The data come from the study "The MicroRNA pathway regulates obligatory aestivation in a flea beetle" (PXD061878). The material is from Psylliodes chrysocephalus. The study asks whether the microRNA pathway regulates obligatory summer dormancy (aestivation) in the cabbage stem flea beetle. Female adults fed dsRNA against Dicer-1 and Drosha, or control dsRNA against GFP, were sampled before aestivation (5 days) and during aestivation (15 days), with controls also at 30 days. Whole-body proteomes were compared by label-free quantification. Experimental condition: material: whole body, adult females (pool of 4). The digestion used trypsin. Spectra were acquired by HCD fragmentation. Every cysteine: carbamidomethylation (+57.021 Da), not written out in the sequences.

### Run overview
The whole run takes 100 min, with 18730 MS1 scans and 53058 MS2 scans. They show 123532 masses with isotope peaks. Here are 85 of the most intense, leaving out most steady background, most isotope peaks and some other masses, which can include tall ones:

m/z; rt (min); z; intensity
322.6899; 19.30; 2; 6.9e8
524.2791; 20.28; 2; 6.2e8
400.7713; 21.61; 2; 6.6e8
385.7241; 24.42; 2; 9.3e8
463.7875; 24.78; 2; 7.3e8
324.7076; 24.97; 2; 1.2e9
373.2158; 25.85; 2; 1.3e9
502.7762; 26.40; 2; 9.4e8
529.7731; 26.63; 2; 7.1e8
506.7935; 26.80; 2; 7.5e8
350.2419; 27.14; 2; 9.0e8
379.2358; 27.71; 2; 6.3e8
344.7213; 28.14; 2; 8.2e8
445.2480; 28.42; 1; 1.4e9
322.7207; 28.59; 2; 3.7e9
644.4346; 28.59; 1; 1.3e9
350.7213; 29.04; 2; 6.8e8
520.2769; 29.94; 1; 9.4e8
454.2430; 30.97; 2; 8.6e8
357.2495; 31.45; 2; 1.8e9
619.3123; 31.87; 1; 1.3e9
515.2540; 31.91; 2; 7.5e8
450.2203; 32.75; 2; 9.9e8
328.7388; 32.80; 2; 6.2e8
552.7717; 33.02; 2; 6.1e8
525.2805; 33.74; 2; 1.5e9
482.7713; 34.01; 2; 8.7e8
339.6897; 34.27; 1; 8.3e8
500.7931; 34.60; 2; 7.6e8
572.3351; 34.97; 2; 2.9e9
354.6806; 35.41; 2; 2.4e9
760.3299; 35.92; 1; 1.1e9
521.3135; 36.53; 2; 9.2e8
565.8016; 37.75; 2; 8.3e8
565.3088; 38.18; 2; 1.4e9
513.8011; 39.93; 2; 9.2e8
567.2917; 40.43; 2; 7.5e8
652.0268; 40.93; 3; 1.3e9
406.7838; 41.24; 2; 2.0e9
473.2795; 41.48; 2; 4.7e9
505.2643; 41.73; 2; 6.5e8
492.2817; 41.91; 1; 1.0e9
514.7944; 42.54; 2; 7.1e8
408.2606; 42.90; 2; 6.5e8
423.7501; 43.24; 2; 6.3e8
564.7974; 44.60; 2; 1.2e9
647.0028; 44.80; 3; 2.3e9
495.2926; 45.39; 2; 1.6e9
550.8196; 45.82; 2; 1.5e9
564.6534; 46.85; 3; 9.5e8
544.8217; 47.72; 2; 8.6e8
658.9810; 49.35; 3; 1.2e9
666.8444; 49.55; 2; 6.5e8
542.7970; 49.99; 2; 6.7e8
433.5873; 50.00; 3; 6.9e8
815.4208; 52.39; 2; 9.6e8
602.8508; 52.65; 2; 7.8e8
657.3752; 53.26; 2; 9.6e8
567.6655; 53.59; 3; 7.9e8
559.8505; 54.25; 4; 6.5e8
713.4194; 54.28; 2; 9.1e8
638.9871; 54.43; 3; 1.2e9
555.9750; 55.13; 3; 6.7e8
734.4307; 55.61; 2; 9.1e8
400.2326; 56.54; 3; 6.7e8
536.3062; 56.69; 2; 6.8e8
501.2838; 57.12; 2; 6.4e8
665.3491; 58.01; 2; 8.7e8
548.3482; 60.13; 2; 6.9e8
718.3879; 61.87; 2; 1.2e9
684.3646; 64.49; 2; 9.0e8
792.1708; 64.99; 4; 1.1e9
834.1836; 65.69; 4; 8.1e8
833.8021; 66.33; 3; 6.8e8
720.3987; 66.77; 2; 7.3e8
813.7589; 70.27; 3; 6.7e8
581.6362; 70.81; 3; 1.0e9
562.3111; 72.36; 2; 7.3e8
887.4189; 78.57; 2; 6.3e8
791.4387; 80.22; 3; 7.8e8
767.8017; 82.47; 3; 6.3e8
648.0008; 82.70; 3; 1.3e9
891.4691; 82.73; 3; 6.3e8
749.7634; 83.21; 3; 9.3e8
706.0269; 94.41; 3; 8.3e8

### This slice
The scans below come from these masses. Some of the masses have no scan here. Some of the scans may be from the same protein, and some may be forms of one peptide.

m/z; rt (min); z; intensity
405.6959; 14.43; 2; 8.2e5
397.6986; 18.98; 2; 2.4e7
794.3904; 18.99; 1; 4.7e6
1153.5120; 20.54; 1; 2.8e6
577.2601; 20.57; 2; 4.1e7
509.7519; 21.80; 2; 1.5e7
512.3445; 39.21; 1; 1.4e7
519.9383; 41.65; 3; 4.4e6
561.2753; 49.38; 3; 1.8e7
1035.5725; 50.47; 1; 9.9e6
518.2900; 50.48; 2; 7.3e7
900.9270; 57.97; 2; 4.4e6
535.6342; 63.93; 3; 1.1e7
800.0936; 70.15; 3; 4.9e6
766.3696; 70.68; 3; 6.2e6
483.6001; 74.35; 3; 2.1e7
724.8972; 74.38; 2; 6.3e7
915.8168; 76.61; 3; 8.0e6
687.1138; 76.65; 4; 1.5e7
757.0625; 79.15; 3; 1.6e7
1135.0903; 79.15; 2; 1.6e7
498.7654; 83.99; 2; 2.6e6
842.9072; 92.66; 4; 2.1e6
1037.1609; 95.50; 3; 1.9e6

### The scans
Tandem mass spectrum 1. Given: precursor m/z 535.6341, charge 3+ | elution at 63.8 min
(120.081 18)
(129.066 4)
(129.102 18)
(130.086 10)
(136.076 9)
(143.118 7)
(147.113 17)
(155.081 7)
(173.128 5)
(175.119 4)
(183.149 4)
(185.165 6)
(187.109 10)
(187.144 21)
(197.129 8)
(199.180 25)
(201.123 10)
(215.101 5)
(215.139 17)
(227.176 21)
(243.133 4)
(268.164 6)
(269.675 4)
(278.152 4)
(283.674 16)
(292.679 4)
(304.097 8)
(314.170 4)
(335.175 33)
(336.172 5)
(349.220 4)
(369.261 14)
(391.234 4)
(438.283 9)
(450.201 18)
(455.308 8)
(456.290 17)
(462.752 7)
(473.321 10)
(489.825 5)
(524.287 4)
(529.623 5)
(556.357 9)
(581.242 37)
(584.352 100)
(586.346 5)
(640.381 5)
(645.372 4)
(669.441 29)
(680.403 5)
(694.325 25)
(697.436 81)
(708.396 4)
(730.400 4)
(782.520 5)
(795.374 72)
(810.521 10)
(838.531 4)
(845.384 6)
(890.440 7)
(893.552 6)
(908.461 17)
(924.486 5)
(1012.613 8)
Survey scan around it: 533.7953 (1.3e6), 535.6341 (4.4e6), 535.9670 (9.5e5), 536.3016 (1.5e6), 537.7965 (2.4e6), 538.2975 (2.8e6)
Peptide call: RIVSQLLTLMDGMK
Confidence: 99%
What each peak is:
129.10 → y1-H2O
130.09 → y1-NH3
147.11 → y1
187.11 → internal VS
187.14 → internal LT-CO
197.13 → internal LT-H2O
199.18 → internal LL-CO
215.14 → internal LT
227.18 → internal LL
278.15 → y2
283.67 → b5-H2O++
292.68 → b5++
304.10 → internal MDG
335.18 → y3
349.22 → b6++
369.26 → b3
438.28 → b4-H2O
450.20 → y4
456.29 → b4
556.36 → a5
581.24 → y5
584.35 → b5
669.44 → a6
680.40 → b6-NH3
694.33 → y6
697.44 → b6
782.52 → a7
795.37 → y7
810.52 → b7
890.44 → y8-H2O
893.55 → b8-H2O
908.46 → y8

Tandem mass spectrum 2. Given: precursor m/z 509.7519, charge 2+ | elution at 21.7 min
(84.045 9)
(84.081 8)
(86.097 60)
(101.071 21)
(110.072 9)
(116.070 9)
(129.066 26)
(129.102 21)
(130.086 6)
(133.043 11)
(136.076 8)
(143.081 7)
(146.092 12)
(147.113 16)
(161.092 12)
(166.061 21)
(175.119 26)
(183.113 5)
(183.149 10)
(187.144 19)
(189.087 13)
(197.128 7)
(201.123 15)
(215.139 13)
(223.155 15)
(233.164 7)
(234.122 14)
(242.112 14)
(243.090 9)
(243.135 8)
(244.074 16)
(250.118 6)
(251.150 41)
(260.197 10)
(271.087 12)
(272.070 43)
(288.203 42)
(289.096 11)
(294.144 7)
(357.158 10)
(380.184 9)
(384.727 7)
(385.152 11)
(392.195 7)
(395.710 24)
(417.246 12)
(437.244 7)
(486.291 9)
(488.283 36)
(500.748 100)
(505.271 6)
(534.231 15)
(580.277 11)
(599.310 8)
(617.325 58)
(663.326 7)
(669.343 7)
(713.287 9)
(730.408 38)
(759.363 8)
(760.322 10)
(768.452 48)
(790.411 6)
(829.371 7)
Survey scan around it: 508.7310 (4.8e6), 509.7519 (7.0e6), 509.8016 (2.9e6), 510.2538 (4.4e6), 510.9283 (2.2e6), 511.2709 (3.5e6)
Peptide call: QCIEAEIR
Confidence: 99%
What each peak is:
84.05 → imm. E-H2O
86.10 → imm. L/I
101.07 → a1
133.04 → imm. C(cam)
175.12 → y1
215.14 → internal IE-CO
243.14 → internal IE
271.09 → b2-H2O
272.07 → b2-NH3
288.20 → y2
289.10 → b2
385.15 → b3-NH3
417.25 → y3
488.28 → y4
500.75 → p-H2O++
599.31 → y5-H2O
617.33 → y5
713.29 → b6-H2O
730.41 → y6

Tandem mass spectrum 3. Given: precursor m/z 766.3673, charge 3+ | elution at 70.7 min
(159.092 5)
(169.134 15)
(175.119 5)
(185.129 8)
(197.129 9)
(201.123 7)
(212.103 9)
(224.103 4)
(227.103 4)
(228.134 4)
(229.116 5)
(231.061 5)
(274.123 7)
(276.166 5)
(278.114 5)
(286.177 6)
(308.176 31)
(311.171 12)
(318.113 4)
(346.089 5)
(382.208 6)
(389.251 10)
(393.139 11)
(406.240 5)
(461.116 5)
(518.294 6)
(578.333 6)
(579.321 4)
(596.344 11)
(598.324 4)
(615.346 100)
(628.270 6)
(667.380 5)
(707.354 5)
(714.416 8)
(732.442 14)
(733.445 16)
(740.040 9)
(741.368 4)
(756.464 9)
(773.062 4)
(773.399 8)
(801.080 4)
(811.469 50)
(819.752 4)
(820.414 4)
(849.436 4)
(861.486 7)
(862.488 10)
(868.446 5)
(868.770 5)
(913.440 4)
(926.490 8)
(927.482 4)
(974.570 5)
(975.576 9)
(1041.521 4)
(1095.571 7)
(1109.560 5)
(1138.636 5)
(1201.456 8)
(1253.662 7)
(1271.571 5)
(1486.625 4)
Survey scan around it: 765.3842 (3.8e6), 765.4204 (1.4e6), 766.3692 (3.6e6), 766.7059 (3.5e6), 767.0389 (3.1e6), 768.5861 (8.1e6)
Peptide call: ALTPNVAMDLDDDDPVPEITR
Confidence: 99%
What each peak is:
169.13 → internal PV-CO
175.12 → y1
185.13 → b2
197.13 → internal PV
201.12 → internal DL-CO
212.10 → internal PN
227.10 → internal PE
229.12 → internal DL
231.06 → internal DD
276.17 → y2
286.18 → b3
308.18 → y5++
311.17 → internal PNV
318.11 → internal AMD
346.09 → internal DDD
382.21 → internal PNVA
389.25 → y3
406.24 → y7++
461.12 → internal DDDD
518.29 → y4
578.33 → b6-H2O
596.34 → b6
598.32 → y5-NH3
615.35 → y5
667.38 → b7
714.42 → y6
811.47 → y7
913.44 → b9
926.49 → y8
1041.52 → y9
1271.57 → y11
1486.63 → b14

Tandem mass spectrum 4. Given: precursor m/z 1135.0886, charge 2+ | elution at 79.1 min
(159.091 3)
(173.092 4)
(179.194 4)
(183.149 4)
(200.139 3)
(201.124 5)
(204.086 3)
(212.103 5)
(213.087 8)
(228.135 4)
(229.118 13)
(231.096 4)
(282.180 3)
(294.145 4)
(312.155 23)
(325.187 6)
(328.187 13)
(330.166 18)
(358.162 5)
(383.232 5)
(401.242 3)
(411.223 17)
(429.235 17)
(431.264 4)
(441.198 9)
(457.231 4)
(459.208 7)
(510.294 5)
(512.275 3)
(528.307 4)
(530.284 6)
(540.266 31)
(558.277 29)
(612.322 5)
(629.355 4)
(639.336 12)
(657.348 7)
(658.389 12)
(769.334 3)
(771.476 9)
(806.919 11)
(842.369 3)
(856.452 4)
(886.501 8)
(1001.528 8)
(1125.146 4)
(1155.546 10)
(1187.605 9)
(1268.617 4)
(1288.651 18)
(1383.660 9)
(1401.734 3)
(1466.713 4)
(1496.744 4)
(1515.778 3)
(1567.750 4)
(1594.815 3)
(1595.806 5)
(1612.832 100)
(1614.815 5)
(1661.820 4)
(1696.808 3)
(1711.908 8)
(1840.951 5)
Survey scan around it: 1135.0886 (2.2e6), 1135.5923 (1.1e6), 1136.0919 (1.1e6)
Peptide call: ETVVEVPNITWDDIGGLANVK
Confidence: 99%
What each peak is:
159.09 → imm. W
200.14 → internal NI-CO
201.12 → internal TV
212.10 → internal PN
213.09 → b2-H2O
228.14 → internal NI
229.12 → internal VE
231.10 → b2
312.16 → b3-H2O
325.19 → internal PNI
328.19 → internal VVE
330.17 → b3
401.24 → a4
411.22 → b4-H2O
429.24 → b4
431.26 → y4
530.28 → a5
540.27 → b5-H2O
558.28 → b5
639.34 → b6-H2O
657.35 → b6
658.39 → y7
771.48 → y8
806.92 → y15++
856.45 → y16++
886.50 → y9
1001.53 → y10
1187.61 → y11
1288.65 → y12
1401.73 → y13
1515.78 → y14
1594.82 → y15-H2O
1595.81 → y15-NH3
1612.83 → y15
1711.91 → y16
1840.95 → y17

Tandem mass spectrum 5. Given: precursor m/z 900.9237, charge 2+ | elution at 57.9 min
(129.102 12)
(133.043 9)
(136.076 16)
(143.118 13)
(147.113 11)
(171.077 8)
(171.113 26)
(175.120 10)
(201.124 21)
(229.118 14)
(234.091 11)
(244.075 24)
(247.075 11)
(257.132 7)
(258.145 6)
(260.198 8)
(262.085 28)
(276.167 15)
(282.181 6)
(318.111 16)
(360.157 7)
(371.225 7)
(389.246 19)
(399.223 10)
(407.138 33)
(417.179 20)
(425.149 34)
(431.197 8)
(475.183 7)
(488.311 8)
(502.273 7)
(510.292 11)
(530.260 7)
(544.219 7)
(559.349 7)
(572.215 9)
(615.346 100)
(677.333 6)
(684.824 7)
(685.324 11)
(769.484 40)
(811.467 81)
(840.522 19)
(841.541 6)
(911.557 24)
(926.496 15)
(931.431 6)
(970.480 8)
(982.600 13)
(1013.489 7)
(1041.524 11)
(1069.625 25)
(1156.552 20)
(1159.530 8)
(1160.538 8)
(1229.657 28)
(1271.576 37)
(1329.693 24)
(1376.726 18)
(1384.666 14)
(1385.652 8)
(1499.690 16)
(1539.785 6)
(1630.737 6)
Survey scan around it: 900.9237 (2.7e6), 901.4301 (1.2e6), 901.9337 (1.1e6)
Relative to scan 3, the neutral mass is about 496.25 Da lighter. Shared peaks include scan 3's y1, y2, y3, y5, y7, y8, y9 and y11.
Peptide call: VAMDLDDDDPVPEITR
Confidence: 99%
What each peak is:
143.12 → a2
171.11 → b2
175.12 → y1
276.17 → y2
318.11 → internal AMD
360.16 → internal MDL
389.25 → y3
417.18 → b4
431.20 → internal AMDL
475.18 → internal MDLD
502.27 → a5
530.26 → b5
615.35 → y5
811.47 → y7
926.50 → y8
1041.52 → y9
1156.55 → y10
1271.58 → y11
1384.67 → y12
1499.69 → y13
1630.74 → y14

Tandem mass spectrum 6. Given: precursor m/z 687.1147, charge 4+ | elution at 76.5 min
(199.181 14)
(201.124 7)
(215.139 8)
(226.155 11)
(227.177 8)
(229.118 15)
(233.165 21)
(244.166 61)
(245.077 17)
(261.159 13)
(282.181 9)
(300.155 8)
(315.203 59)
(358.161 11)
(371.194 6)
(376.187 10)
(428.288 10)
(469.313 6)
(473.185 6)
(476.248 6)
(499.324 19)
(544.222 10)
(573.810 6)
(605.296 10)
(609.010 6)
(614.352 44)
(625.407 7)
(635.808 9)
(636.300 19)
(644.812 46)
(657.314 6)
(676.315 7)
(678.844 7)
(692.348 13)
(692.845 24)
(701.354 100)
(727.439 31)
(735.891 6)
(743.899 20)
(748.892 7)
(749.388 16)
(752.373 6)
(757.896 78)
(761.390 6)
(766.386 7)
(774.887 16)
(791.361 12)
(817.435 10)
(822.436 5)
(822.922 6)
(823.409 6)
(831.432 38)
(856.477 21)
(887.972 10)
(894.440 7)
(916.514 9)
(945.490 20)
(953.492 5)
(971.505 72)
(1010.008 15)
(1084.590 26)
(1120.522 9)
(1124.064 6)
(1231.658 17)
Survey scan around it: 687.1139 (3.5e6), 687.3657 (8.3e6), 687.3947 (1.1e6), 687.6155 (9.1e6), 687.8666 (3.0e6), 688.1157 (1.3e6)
Peptide call: KAFEEADKNSPAIIFIDELDAIAPK
Confidence: 99%
What each peak is:
199.18 → internal II-CO
201.12 → internal ID-CO
226.16 → y2-H2O
227.18 → internal II
229.12 → internal ID
233.17 → internal IF-CO
244.17 → y2
245.08 → internal DE
261.16 → internal IF
282.18 → internal PAI
300.16 → internal LDA
315.20 → y3
358.16 → internal IDE
371.19 → internal DAIA
376.19 → internal FID
428.29 → y4
473.19 → internal DELD
476.25 → b4
499.32 → y5
605.30 → b5
614.35 → y6
635.81 → b12-H2O++
636.30 → b12-NH3++
644.81 → b12++
692.35 → b13-H2O++
692.85 → b13-NH3++
701.35 → b13++
727.44 → y7
748.89 → b14-H2O++
749.39 → b14-NH3++
757.90 → b14++
791.36 → b7
822.92 → b15-NH3++
831.43 → b15++
856.48 → y8
887.97 → b16++
945.49 → b17++
953.49 → y9-H2O
971.51 → y9
1010.01 → b18++
1084.59 → y10
1120.52 → b10
1124.06 → b20++
1231.66 → y11

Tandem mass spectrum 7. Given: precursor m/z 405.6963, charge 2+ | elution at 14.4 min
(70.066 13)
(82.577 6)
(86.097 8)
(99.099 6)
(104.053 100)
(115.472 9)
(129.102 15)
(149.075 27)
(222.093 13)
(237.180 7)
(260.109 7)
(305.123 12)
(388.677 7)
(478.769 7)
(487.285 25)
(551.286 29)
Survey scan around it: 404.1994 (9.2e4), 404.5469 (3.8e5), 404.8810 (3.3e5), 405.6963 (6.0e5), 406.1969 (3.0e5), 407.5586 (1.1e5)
Peptide call: MQGM[Oxidation]SIK
Confidence: 60%
What each peak is:
86.10 → imm. L/I
104.05 → imm. M
129.10 → y1-H2O
260.11 → b2
487.29 → y5-CH4SO
551.29 → y5

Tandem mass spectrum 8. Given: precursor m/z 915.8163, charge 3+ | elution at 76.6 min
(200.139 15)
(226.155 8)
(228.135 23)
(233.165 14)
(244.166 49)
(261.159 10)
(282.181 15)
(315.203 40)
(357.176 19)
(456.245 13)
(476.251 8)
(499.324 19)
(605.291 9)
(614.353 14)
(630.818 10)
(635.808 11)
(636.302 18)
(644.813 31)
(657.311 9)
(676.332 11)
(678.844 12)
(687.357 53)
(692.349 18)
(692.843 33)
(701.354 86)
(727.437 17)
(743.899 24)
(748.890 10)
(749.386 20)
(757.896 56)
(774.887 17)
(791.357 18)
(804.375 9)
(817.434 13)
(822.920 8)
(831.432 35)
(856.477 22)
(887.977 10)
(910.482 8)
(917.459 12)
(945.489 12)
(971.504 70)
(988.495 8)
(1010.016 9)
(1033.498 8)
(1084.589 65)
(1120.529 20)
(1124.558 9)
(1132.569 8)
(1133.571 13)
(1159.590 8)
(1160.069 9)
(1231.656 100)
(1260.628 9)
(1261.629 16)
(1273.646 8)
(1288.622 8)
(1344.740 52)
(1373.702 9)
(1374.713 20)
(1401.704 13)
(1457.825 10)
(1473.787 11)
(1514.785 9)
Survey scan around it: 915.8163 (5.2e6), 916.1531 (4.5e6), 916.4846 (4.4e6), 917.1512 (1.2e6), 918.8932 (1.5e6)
Same neutral mass as scan 6, in a different charge state and at about the same time. The peaks in common include that scan's y3, y5, y6, y7, y8, y9, y10 and y11.
Peptide call: KAFEEADKNSPAIIFIDELDAIAPK
Confidence: 99%
What each peak is:
200.14 → b2
226.16 → y2-H2O
233.17 → internal IF-CO
244.17 → y2
261.16 → internal IF
282.18 → internal PAI
315.20 → y3
476.25 → b4
499.32 → y5
605.29 → b5
614.35 → y6
635.81 → b12-H2O++
636.30 → b12-NH3++
644.81 → b12++
676.33 → b6
692.35 → b13-H2O++
692.84 → b13-NH3++
701.35 → b13++
727.44 → y7
748.89 → b14-H2O++
749.39 → b14-NH3++
757.90 → b14++
791.36 → b7
822.92 → b15-NH3++
831.43 → b15++
856.48 → y8
887.98 → b16++
945.49 → b17++
971.50 → y9
1010.02 → b18++
1033.50 → b9
1084.59 → y10
1120.53 → b10
1159.59 → b21++
1231.66 → y11
1260.63 → a12
1273.65 → y23++
1288.62 → b12
1344.74 → y12
1373.70 → a13
1401.70 → b13
1457.83 → y13
1514.79 → b14

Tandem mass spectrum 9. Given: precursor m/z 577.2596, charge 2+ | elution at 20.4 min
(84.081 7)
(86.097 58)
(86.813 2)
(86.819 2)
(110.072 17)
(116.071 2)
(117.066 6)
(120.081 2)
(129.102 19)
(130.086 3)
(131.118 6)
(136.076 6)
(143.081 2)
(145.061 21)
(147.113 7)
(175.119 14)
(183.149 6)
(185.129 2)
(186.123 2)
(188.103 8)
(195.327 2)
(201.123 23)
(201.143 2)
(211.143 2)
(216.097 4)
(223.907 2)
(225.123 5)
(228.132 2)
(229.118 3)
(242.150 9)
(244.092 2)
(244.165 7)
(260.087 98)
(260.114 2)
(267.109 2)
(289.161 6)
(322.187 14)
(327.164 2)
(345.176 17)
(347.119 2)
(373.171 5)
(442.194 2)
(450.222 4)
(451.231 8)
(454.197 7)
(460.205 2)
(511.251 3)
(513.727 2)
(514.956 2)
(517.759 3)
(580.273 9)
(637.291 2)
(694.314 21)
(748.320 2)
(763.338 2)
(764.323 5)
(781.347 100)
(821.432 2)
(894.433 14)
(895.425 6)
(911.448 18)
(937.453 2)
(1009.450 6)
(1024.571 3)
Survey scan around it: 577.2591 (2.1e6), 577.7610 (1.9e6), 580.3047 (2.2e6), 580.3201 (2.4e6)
Peptide call: SGDISNEEFR
Confidence: 99%
What each peak is:
86.10 → imm. L/I
117.07 → a2
120.08 → imm. F
145.06 → b2
175.12 → y1
201.12 → internal IS
216.10 → internal NE-CO
229.12 → internal DI
244.09 → internal NE
260.09 → b3
322.19 → y2
345.18 → a4
373.17 → b4
442.19 → b5-H2O
451.23 → y3
460.21 → b5
580.27 → y4
694.31 → y5
763.34 → y6-H2O
764.32 → y6-NH3
781.35 → y6
894.43 → y7
1009.45 → y8

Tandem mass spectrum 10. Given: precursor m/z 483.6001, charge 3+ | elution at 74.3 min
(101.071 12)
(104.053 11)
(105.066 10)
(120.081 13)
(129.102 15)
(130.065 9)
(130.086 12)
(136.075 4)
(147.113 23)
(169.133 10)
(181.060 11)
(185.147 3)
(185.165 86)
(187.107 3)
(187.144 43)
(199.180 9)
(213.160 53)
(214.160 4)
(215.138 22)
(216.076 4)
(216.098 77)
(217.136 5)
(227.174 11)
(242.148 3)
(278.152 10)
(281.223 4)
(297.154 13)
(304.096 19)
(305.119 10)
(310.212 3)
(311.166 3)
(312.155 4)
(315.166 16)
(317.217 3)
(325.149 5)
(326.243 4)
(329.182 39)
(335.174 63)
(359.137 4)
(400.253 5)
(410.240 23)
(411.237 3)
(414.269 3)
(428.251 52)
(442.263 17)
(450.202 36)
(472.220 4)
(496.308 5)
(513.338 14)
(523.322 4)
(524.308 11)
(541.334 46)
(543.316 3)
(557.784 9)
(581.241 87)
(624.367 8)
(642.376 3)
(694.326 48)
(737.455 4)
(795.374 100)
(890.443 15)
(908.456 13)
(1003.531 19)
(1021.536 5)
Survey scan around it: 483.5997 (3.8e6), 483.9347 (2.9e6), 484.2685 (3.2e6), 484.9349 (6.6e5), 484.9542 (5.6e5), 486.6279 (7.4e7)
Against scan 1, this peptide measures about 156.10 Da lighter. Recurring here: that scan's y1, y2, y3, y4, y5, y6, y7 and y8. Shifted by that mass: that scan's b3 to 213.16 (b2 here), b5 to 428.25 (b4 here), b6 to 541.33 (b5 here).
Peptide call: IVSQLLTLMDGMK
Confidence: 99%
What each peak is:
101.07 → imm. Q
104.05 → imm. M
129.10 → y1-H2O
130.09 → y1-NH3
147.11 → y1
185.17 → a2
187.11 → internal VS
187.14 → internal LT-CO
199.18 → internal LL-CO
213.16 → b2
215.14 → internal LT
216.10 → internal SQ
227.17 → internal LL
242.15 → internal QL
278.15 → y2
297.15 → internal VSQ-H2O
304.10 → internal MDG
315.17 → internal VSQ
329.18 → internal SQL
335.17 → y3
400.25 → a4
410.24 → b4-H2O
428.25 → b4
442.26 → internal SQLL
450.20 → y4
513.34 → a5
523.32 → b5-H2O
524.31 → b5-NH3
541.33 → b5
581.24 → y5
694.33 → y6
737.46 → b7-H2O
795.37 → y7
890.44 → y8-H2O
908.46 → y8
1003.53 → y9-H2O
1021.54 → y9

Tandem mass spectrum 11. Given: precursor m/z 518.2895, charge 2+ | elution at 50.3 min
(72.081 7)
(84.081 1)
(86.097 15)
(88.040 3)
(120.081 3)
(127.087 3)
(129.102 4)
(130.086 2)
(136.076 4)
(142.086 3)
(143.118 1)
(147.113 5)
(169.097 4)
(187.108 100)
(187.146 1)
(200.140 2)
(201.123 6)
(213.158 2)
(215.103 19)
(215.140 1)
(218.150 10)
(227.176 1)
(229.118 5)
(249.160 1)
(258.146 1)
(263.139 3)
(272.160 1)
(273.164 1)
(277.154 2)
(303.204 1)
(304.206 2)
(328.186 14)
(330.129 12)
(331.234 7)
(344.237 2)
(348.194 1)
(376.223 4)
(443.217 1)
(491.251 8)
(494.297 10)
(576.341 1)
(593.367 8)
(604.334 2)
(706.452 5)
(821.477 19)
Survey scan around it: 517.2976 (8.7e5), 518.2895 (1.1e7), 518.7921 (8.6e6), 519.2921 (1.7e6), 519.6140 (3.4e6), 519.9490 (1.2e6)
Peptide call: DVDLVYIAK
Confidence: 99%
What each peak is:
72.08 → imm. V
84.08 → imm. K-NH3
86.10 → imm. L/I
88.04 → a1
129.10 → y1-H2O
130.09 → y1-NH3
136.08 → imm. Y
147.11 → y1
187.11 → a2
200.14 → y2-H2O
201.12 → y2-NH3
213.16 → internal LV
215.10 → b2
218.15 → y2
229.12 → internal DL
249.16 → internal YI-CO
263.14 → internal VY
277.15 → internal YI
328.19 → internal VDL
330.13 → b3
331.23 → y3
348.19 → internal YIA
376.22 → internal LVY
443.22 → b4
491.25 → internal DLVY
494.30 → y4
576.34 → y5-NH3
593.37 → y5
706.45 → y6
821.48 → y7

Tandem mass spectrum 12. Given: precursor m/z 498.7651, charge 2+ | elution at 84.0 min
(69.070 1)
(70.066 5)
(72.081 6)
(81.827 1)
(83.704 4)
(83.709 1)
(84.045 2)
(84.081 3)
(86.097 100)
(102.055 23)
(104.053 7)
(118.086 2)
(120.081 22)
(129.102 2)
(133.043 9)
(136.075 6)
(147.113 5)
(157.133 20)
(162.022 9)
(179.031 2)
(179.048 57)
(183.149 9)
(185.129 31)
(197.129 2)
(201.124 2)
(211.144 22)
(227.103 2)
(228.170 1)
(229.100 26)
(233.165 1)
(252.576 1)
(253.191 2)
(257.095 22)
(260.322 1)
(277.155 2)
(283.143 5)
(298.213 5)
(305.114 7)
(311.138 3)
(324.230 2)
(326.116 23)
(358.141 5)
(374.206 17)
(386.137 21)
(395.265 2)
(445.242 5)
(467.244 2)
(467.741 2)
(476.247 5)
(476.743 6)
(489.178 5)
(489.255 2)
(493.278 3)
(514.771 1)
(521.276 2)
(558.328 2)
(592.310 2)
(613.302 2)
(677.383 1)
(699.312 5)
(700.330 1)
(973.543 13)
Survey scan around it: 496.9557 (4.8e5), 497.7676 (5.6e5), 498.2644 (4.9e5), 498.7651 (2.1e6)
Peptide call: ALIPLYFC
Confidence: 99%
What each peak is:
70.07 → imm. P
86.10 → imm. L/I
120.08 → imm. F
133.04 → imm. C(cam)
136.08 → imm. Y
157.13 → a2
179.05 → y1
183.15 → internal IP-CO
185.13 → b2
211.14 → internal IP
277.16 → internal LY
283.14 → internal YF-CO
298.21 → b3
311.14 → internal YF
324.23 → internal LIP
326.12 → y2
374.21 → internal PLY
395.27 → b4
489.18 → y3
521.28 → internal PLYF
699.31 → y5

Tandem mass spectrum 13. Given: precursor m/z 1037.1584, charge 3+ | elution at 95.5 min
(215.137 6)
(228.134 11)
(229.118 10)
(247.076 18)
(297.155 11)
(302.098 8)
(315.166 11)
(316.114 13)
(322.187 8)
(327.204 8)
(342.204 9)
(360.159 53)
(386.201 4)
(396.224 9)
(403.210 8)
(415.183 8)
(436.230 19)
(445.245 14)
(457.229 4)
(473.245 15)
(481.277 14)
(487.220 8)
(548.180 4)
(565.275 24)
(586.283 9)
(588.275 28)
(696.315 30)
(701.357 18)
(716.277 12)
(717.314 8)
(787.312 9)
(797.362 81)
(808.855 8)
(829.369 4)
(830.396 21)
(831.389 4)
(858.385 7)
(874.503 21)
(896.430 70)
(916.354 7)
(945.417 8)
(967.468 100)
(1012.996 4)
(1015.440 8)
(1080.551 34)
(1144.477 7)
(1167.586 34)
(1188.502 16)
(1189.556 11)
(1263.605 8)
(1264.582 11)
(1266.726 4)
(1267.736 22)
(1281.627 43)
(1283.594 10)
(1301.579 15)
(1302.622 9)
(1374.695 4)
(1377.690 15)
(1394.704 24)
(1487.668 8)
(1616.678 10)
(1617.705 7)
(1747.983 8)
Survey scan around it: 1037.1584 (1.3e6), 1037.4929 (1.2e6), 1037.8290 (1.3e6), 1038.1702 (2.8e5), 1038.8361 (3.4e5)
Peptide call: MDLIDLEDDQIDAEVLNSLAVTMENFR
Confidence: 99%
What each peak is:
228.13 → internal LN
229.12 → internal DL
247.08 → b2
297.16 → internal LNS-H2O
315.17 → internal LNS
316.11 → internal DAE
322.19 → y2
327.20 → internal VLN
342.20 → internal DLI
360.16 → b3
386.20 → internal NSLA
415.18 → internal DAEV
436.23 → y3
445.25 → a4
457.23 → internal DLID
473.25 → b4
565.28 → y4
588.28 → b5
696.32 → y5
701.36 → b6
797.36 → y6
830.40 → b7
896.43 → y7
945.42 → b8
967.47 → y8
1080.55 → y9
1167.59 → y10
1188.50 → b10
1263.61 → y11-H2O
1281.63 → y11
1283.59 → b11-H2O
1301.58 → b11
1377.69 → y12-NH3
1394.70 → y12
1487.67 → b13

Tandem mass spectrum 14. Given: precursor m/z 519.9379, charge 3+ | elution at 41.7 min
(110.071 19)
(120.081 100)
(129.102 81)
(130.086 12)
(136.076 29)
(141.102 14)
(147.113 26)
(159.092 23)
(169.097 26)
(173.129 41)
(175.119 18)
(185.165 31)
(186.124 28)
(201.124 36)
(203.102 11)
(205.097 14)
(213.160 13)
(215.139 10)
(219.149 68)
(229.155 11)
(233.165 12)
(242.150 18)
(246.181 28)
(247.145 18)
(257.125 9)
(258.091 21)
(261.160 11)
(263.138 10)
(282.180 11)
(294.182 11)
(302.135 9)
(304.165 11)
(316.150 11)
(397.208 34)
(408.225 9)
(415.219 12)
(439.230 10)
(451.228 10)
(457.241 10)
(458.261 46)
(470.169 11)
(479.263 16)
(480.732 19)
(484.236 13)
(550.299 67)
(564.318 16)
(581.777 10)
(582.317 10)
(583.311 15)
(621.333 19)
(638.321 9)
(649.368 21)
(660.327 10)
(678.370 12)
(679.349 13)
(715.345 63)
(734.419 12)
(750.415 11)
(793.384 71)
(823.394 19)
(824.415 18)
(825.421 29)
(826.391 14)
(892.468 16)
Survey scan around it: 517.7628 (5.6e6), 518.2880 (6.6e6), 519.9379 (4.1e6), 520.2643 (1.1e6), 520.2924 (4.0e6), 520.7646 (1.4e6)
Peptide call: LSDVVSIQPCPDVK via the M+1 peak
Confidence: 99%
What each peak is:
129.10 → y1-H2O
130.09 → y1-NH3
147.11 → y1
173.13 → a2
201.12 → b2
229.16 → y2-NH3
246.18 → y2
302.14 → internal SDV
316.15 → b3
397.21 → b4-H2O
415.22 → b4
458.26 → y4
470.17 → internal PCPD
583.31 → b6-H2O
621.33 → y11++
715.35 → y6

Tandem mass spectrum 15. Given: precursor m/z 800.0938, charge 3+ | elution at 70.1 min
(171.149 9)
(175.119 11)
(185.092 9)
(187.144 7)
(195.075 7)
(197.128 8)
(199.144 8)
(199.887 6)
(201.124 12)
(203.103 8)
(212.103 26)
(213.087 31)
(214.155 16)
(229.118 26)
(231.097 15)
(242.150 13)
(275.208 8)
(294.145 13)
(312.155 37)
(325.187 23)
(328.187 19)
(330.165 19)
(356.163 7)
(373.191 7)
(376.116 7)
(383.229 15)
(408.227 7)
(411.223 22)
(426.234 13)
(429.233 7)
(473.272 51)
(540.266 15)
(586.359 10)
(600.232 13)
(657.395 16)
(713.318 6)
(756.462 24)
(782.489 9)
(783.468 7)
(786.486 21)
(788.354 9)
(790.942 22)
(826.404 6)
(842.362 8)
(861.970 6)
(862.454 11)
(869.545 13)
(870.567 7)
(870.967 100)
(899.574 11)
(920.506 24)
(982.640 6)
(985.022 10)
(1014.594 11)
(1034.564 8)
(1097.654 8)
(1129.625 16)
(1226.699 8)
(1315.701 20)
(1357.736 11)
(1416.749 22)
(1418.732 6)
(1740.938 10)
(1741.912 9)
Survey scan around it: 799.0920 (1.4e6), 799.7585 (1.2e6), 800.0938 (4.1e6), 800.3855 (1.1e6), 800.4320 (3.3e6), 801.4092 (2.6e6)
Peptide call: ETVVEVPNITWDDIGGLANVKK via the M+1 peak
Confidence: 99%
What each peak is:
171.15 → internal VV-CO
197.13 → internal VP
199.14 → internal VV
201.12 → internal TV
203.10 → a2
212.10 → internal PN
213.09 → b2-H2O
229.12 → internal VE
231.10 → b2
242.15 → internal GLA
275.21 → y2
312.16 → b3-H2O
325.19 → internal PNI
328.19 → internal VVE
330.17 → b3
411.22 → b4-H2O
426.23 → internal PNIT
429.23 → b4
540.27 → b5-H2O
786.49 → y8
861.97 → y16-H2O++
862.45 → y16-NH3++
870.97 → y16++
899.57 → y9
920.51 → y17++
985.02 → y18++
1014.59 → y10
1034.56 → y19++
1129.63 → y11
1315.70 → y12
1416.75 → y13
1740.94 → y16

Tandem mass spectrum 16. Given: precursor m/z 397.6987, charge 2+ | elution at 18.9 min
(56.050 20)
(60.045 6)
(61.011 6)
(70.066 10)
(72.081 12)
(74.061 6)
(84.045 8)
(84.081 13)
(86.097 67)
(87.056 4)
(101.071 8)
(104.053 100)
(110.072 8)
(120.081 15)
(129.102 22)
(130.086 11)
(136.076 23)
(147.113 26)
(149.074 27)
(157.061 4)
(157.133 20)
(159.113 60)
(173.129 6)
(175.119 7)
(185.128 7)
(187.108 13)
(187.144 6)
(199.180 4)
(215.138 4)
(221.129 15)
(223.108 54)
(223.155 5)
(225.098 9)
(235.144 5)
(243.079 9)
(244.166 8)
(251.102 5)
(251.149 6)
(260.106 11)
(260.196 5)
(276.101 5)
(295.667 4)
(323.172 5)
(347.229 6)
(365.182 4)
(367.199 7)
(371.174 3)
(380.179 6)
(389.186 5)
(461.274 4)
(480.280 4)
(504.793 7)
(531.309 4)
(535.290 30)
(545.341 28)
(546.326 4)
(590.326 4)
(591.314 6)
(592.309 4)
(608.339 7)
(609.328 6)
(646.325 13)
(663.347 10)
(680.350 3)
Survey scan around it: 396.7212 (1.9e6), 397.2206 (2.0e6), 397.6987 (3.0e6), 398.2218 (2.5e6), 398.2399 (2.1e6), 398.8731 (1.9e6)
Peptide call: MQGMSIK
Confidence: 99%
What each peak is:
60.05 → imm. S
84.05 → imm. Q-NH3
84.08 → imm. K-NH3
86.10 → imm. L/I
101.07 → imm. Q
104.05 → imm. M
129.10 → y1-H2O
130.09 → y1-NH3
147.11 → y1
243.08 → b2-NH3
260.11 → b2
260.20 → y2
276.10 → internal GMS
323.17 → y6-H2O++
347.23 → y3
389.19 → p-NH3++
535.29 → y5
646.33 → y6-NH3
663.35 → y6

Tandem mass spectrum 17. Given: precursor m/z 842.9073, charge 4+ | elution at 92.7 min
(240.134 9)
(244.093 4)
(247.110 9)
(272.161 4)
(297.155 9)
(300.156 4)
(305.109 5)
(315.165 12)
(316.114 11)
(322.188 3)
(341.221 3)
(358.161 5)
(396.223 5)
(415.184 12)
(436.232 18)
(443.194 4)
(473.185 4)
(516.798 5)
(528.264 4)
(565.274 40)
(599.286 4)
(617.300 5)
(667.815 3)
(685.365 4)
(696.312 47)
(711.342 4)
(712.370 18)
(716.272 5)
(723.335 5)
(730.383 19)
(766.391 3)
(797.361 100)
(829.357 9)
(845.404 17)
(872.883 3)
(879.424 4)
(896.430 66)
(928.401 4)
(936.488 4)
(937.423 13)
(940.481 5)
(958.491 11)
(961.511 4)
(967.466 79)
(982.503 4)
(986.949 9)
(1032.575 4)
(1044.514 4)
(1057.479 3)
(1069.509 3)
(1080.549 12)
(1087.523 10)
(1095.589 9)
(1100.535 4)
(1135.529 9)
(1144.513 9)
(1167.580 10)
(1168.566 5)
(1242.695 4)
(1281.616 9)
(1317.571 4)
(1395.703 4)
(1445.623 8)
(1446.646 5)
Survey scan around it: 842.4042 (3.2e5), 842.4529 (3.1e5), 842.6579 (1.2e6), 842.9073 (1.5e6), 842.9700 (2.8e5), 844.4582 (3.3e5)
Peptide call: EKMDLIDLEDDQIDAEVLNSLAVTMENFR via the M+2 peak
Confidence: 95%
What each peak is:
240.13 → b2-H2O
244.09 → b4-NH3++
272.16 → internal SLA
297.16 → internal LNS-H2O
300.16 → internal IDA
315.17 → internal LNS
316.11 → internal DAE
322.19 → y2
358.16 → internal DLE
415.18 → internal DAEV
436.23 → y3
473.19 → internal DLED
565.27 → y4
599.29 → b5-H2O
617.30 → b5
696.31 → y5
712.37 → b6-H2O
723.34 → b12++
730.38 → b6
797.36 → y6
845.40 → b7
896.43 → y7
928.40 → b16-H2O++
937.42 → b16++
940.48 → b8-H2O
958.49 → b8
967.47 → y8
986.95 → b17++
1069.51 → b9-H2O
1080.55 → y9
1087.52 → b9
1100.54 → b19++
1135.53 → b20-NH3++
1167.58 → y10
1281.62 → y11
1317.57 → b11
1445.62 → b12

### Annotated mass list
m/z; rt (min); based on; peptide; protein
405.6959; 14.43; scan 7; MQGM[Oxidation]SIK (uncertain); Cytochrome c oxidase subunit NDUFA4 (A0A9P0GJA9), if the peptide is right
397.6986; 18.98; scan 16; MQGMSIK; Cytochrome c oxidase subunit NDUFA4 (A0A9P0GJA9)
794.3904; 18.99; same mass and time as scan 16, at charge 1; MQGMSIK; Cytochrome c oxidase subunit NDUFA4 (A0A9P0GJA9)
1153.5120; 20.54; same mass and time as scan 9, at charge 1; SGDISNEEFR; Cytochrome c oxidase subunit NDUFA4 (A0A9P0GJA9)
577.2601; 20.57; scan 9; SGDISNEEFR; Cytochrome c oxidase subunit NDUFA4 (A0A9P0GJA9)
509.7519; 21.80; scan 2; QCIEAEIR; vesicle-fusing ATPase (A0A9P0G9Y4)
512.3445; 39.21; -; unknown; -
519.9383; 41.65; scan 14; LSDVVSIQPCPDVK via the M+1 peak; vesicle-fusing ATPase (A0A9P0G9Y4)
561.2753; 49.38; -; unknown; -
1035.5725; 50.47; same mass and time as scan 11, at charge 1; DVDLVYIAK; vesicle-fusing ATPase (A0A9P0G9Y4)
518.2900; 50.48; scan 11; DVDLVYIAK; vesicle-fusing ATPase (A0A9P0G9Y4)
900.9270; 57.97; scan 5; VAMDLDDDDPVPEITR; vesicle-fusing ATPase (A0A9P0G9Y4)
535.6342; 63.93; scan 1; RIVSQLLTLMDGMK; vesicle-fusing ATPase (A0A9P0G9Y4)
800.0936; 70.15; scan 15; ETVVEVPNITWDDIGGLANVKK via the M+1 peak; vesicle-fusing ATPase (A0A9P0G9Y4)
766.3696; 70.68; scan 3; ALTPNVAMDLDDDDPVPEITR; vesicle-fusing ATPase (A0A9P0G9Y4)
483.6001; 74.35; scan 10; IVSQLLTLMDGMK; vesicle-fusing ATPase (A0A9P0G9Y4)
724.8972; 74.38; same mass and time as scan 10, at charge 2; IVSQLLTLMDGMK; vesicle-fusing ATPase (A0A9P0G9Y4)
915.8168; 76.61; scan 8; KAFEEADKNSPAIIFIDELDAIAPK; vesicle-fusing ATPase (A0A9P0G9Y4)
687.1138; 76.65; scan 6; KAFEEADKNSPAIIFIDELDAIAPK; vesicle-fusing ATPase (A0A9P0G9Y4)
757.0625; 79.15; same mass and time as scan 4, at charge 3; ETVVEVPNITWDDIGGLANVK; vesicle-fusing ATPase (A0A9P0G9Y4)
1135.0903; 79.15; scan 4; ETVVEVPNITWDDIGGLANVK; vesicle-fusing ATPase (A0A9P0G9Y4)
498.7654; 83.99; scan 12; ALIPLYFC; Cytochrome c oxidase subunit NDUFA4 (A0A9P0GJA9)
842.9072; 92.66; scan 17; EKMDLIDLEDDQIDAEVLNSLAVTMENFR via the M+2 peak; vesicle-fusing ATPase (A0A9P0G9Y4)
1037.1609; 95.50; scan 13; MDLIDLEDDQIDAEVLNSLAVTMENFR; vesicle-fusing ATPase (A0A9P0G9Y4)

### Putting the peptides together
- Scans 1, 2, 3, 4, 5, 6, 8, 10, 11, 13, 14, 15 and 17: 12 peptides of vesicle-fusing ATPase (PSYICH_LOCUS3074, A0A9P0G9Y4). These scans cover residues 94-107, 286-310, 321-334, 423-451, 464-485, 667-675, 699-706 and 712-732 of its 803 residues.
- Scans 9, 12 and 16: 3 peptides of Cytochrome c oxidase subunit NDUFA4 (PSYICH_LOCUS13313, A0A9P0GJA9). These scans cover residues 1-7, 14-21 and 48-57 of its 80 residues. Scan 7 may belong here too.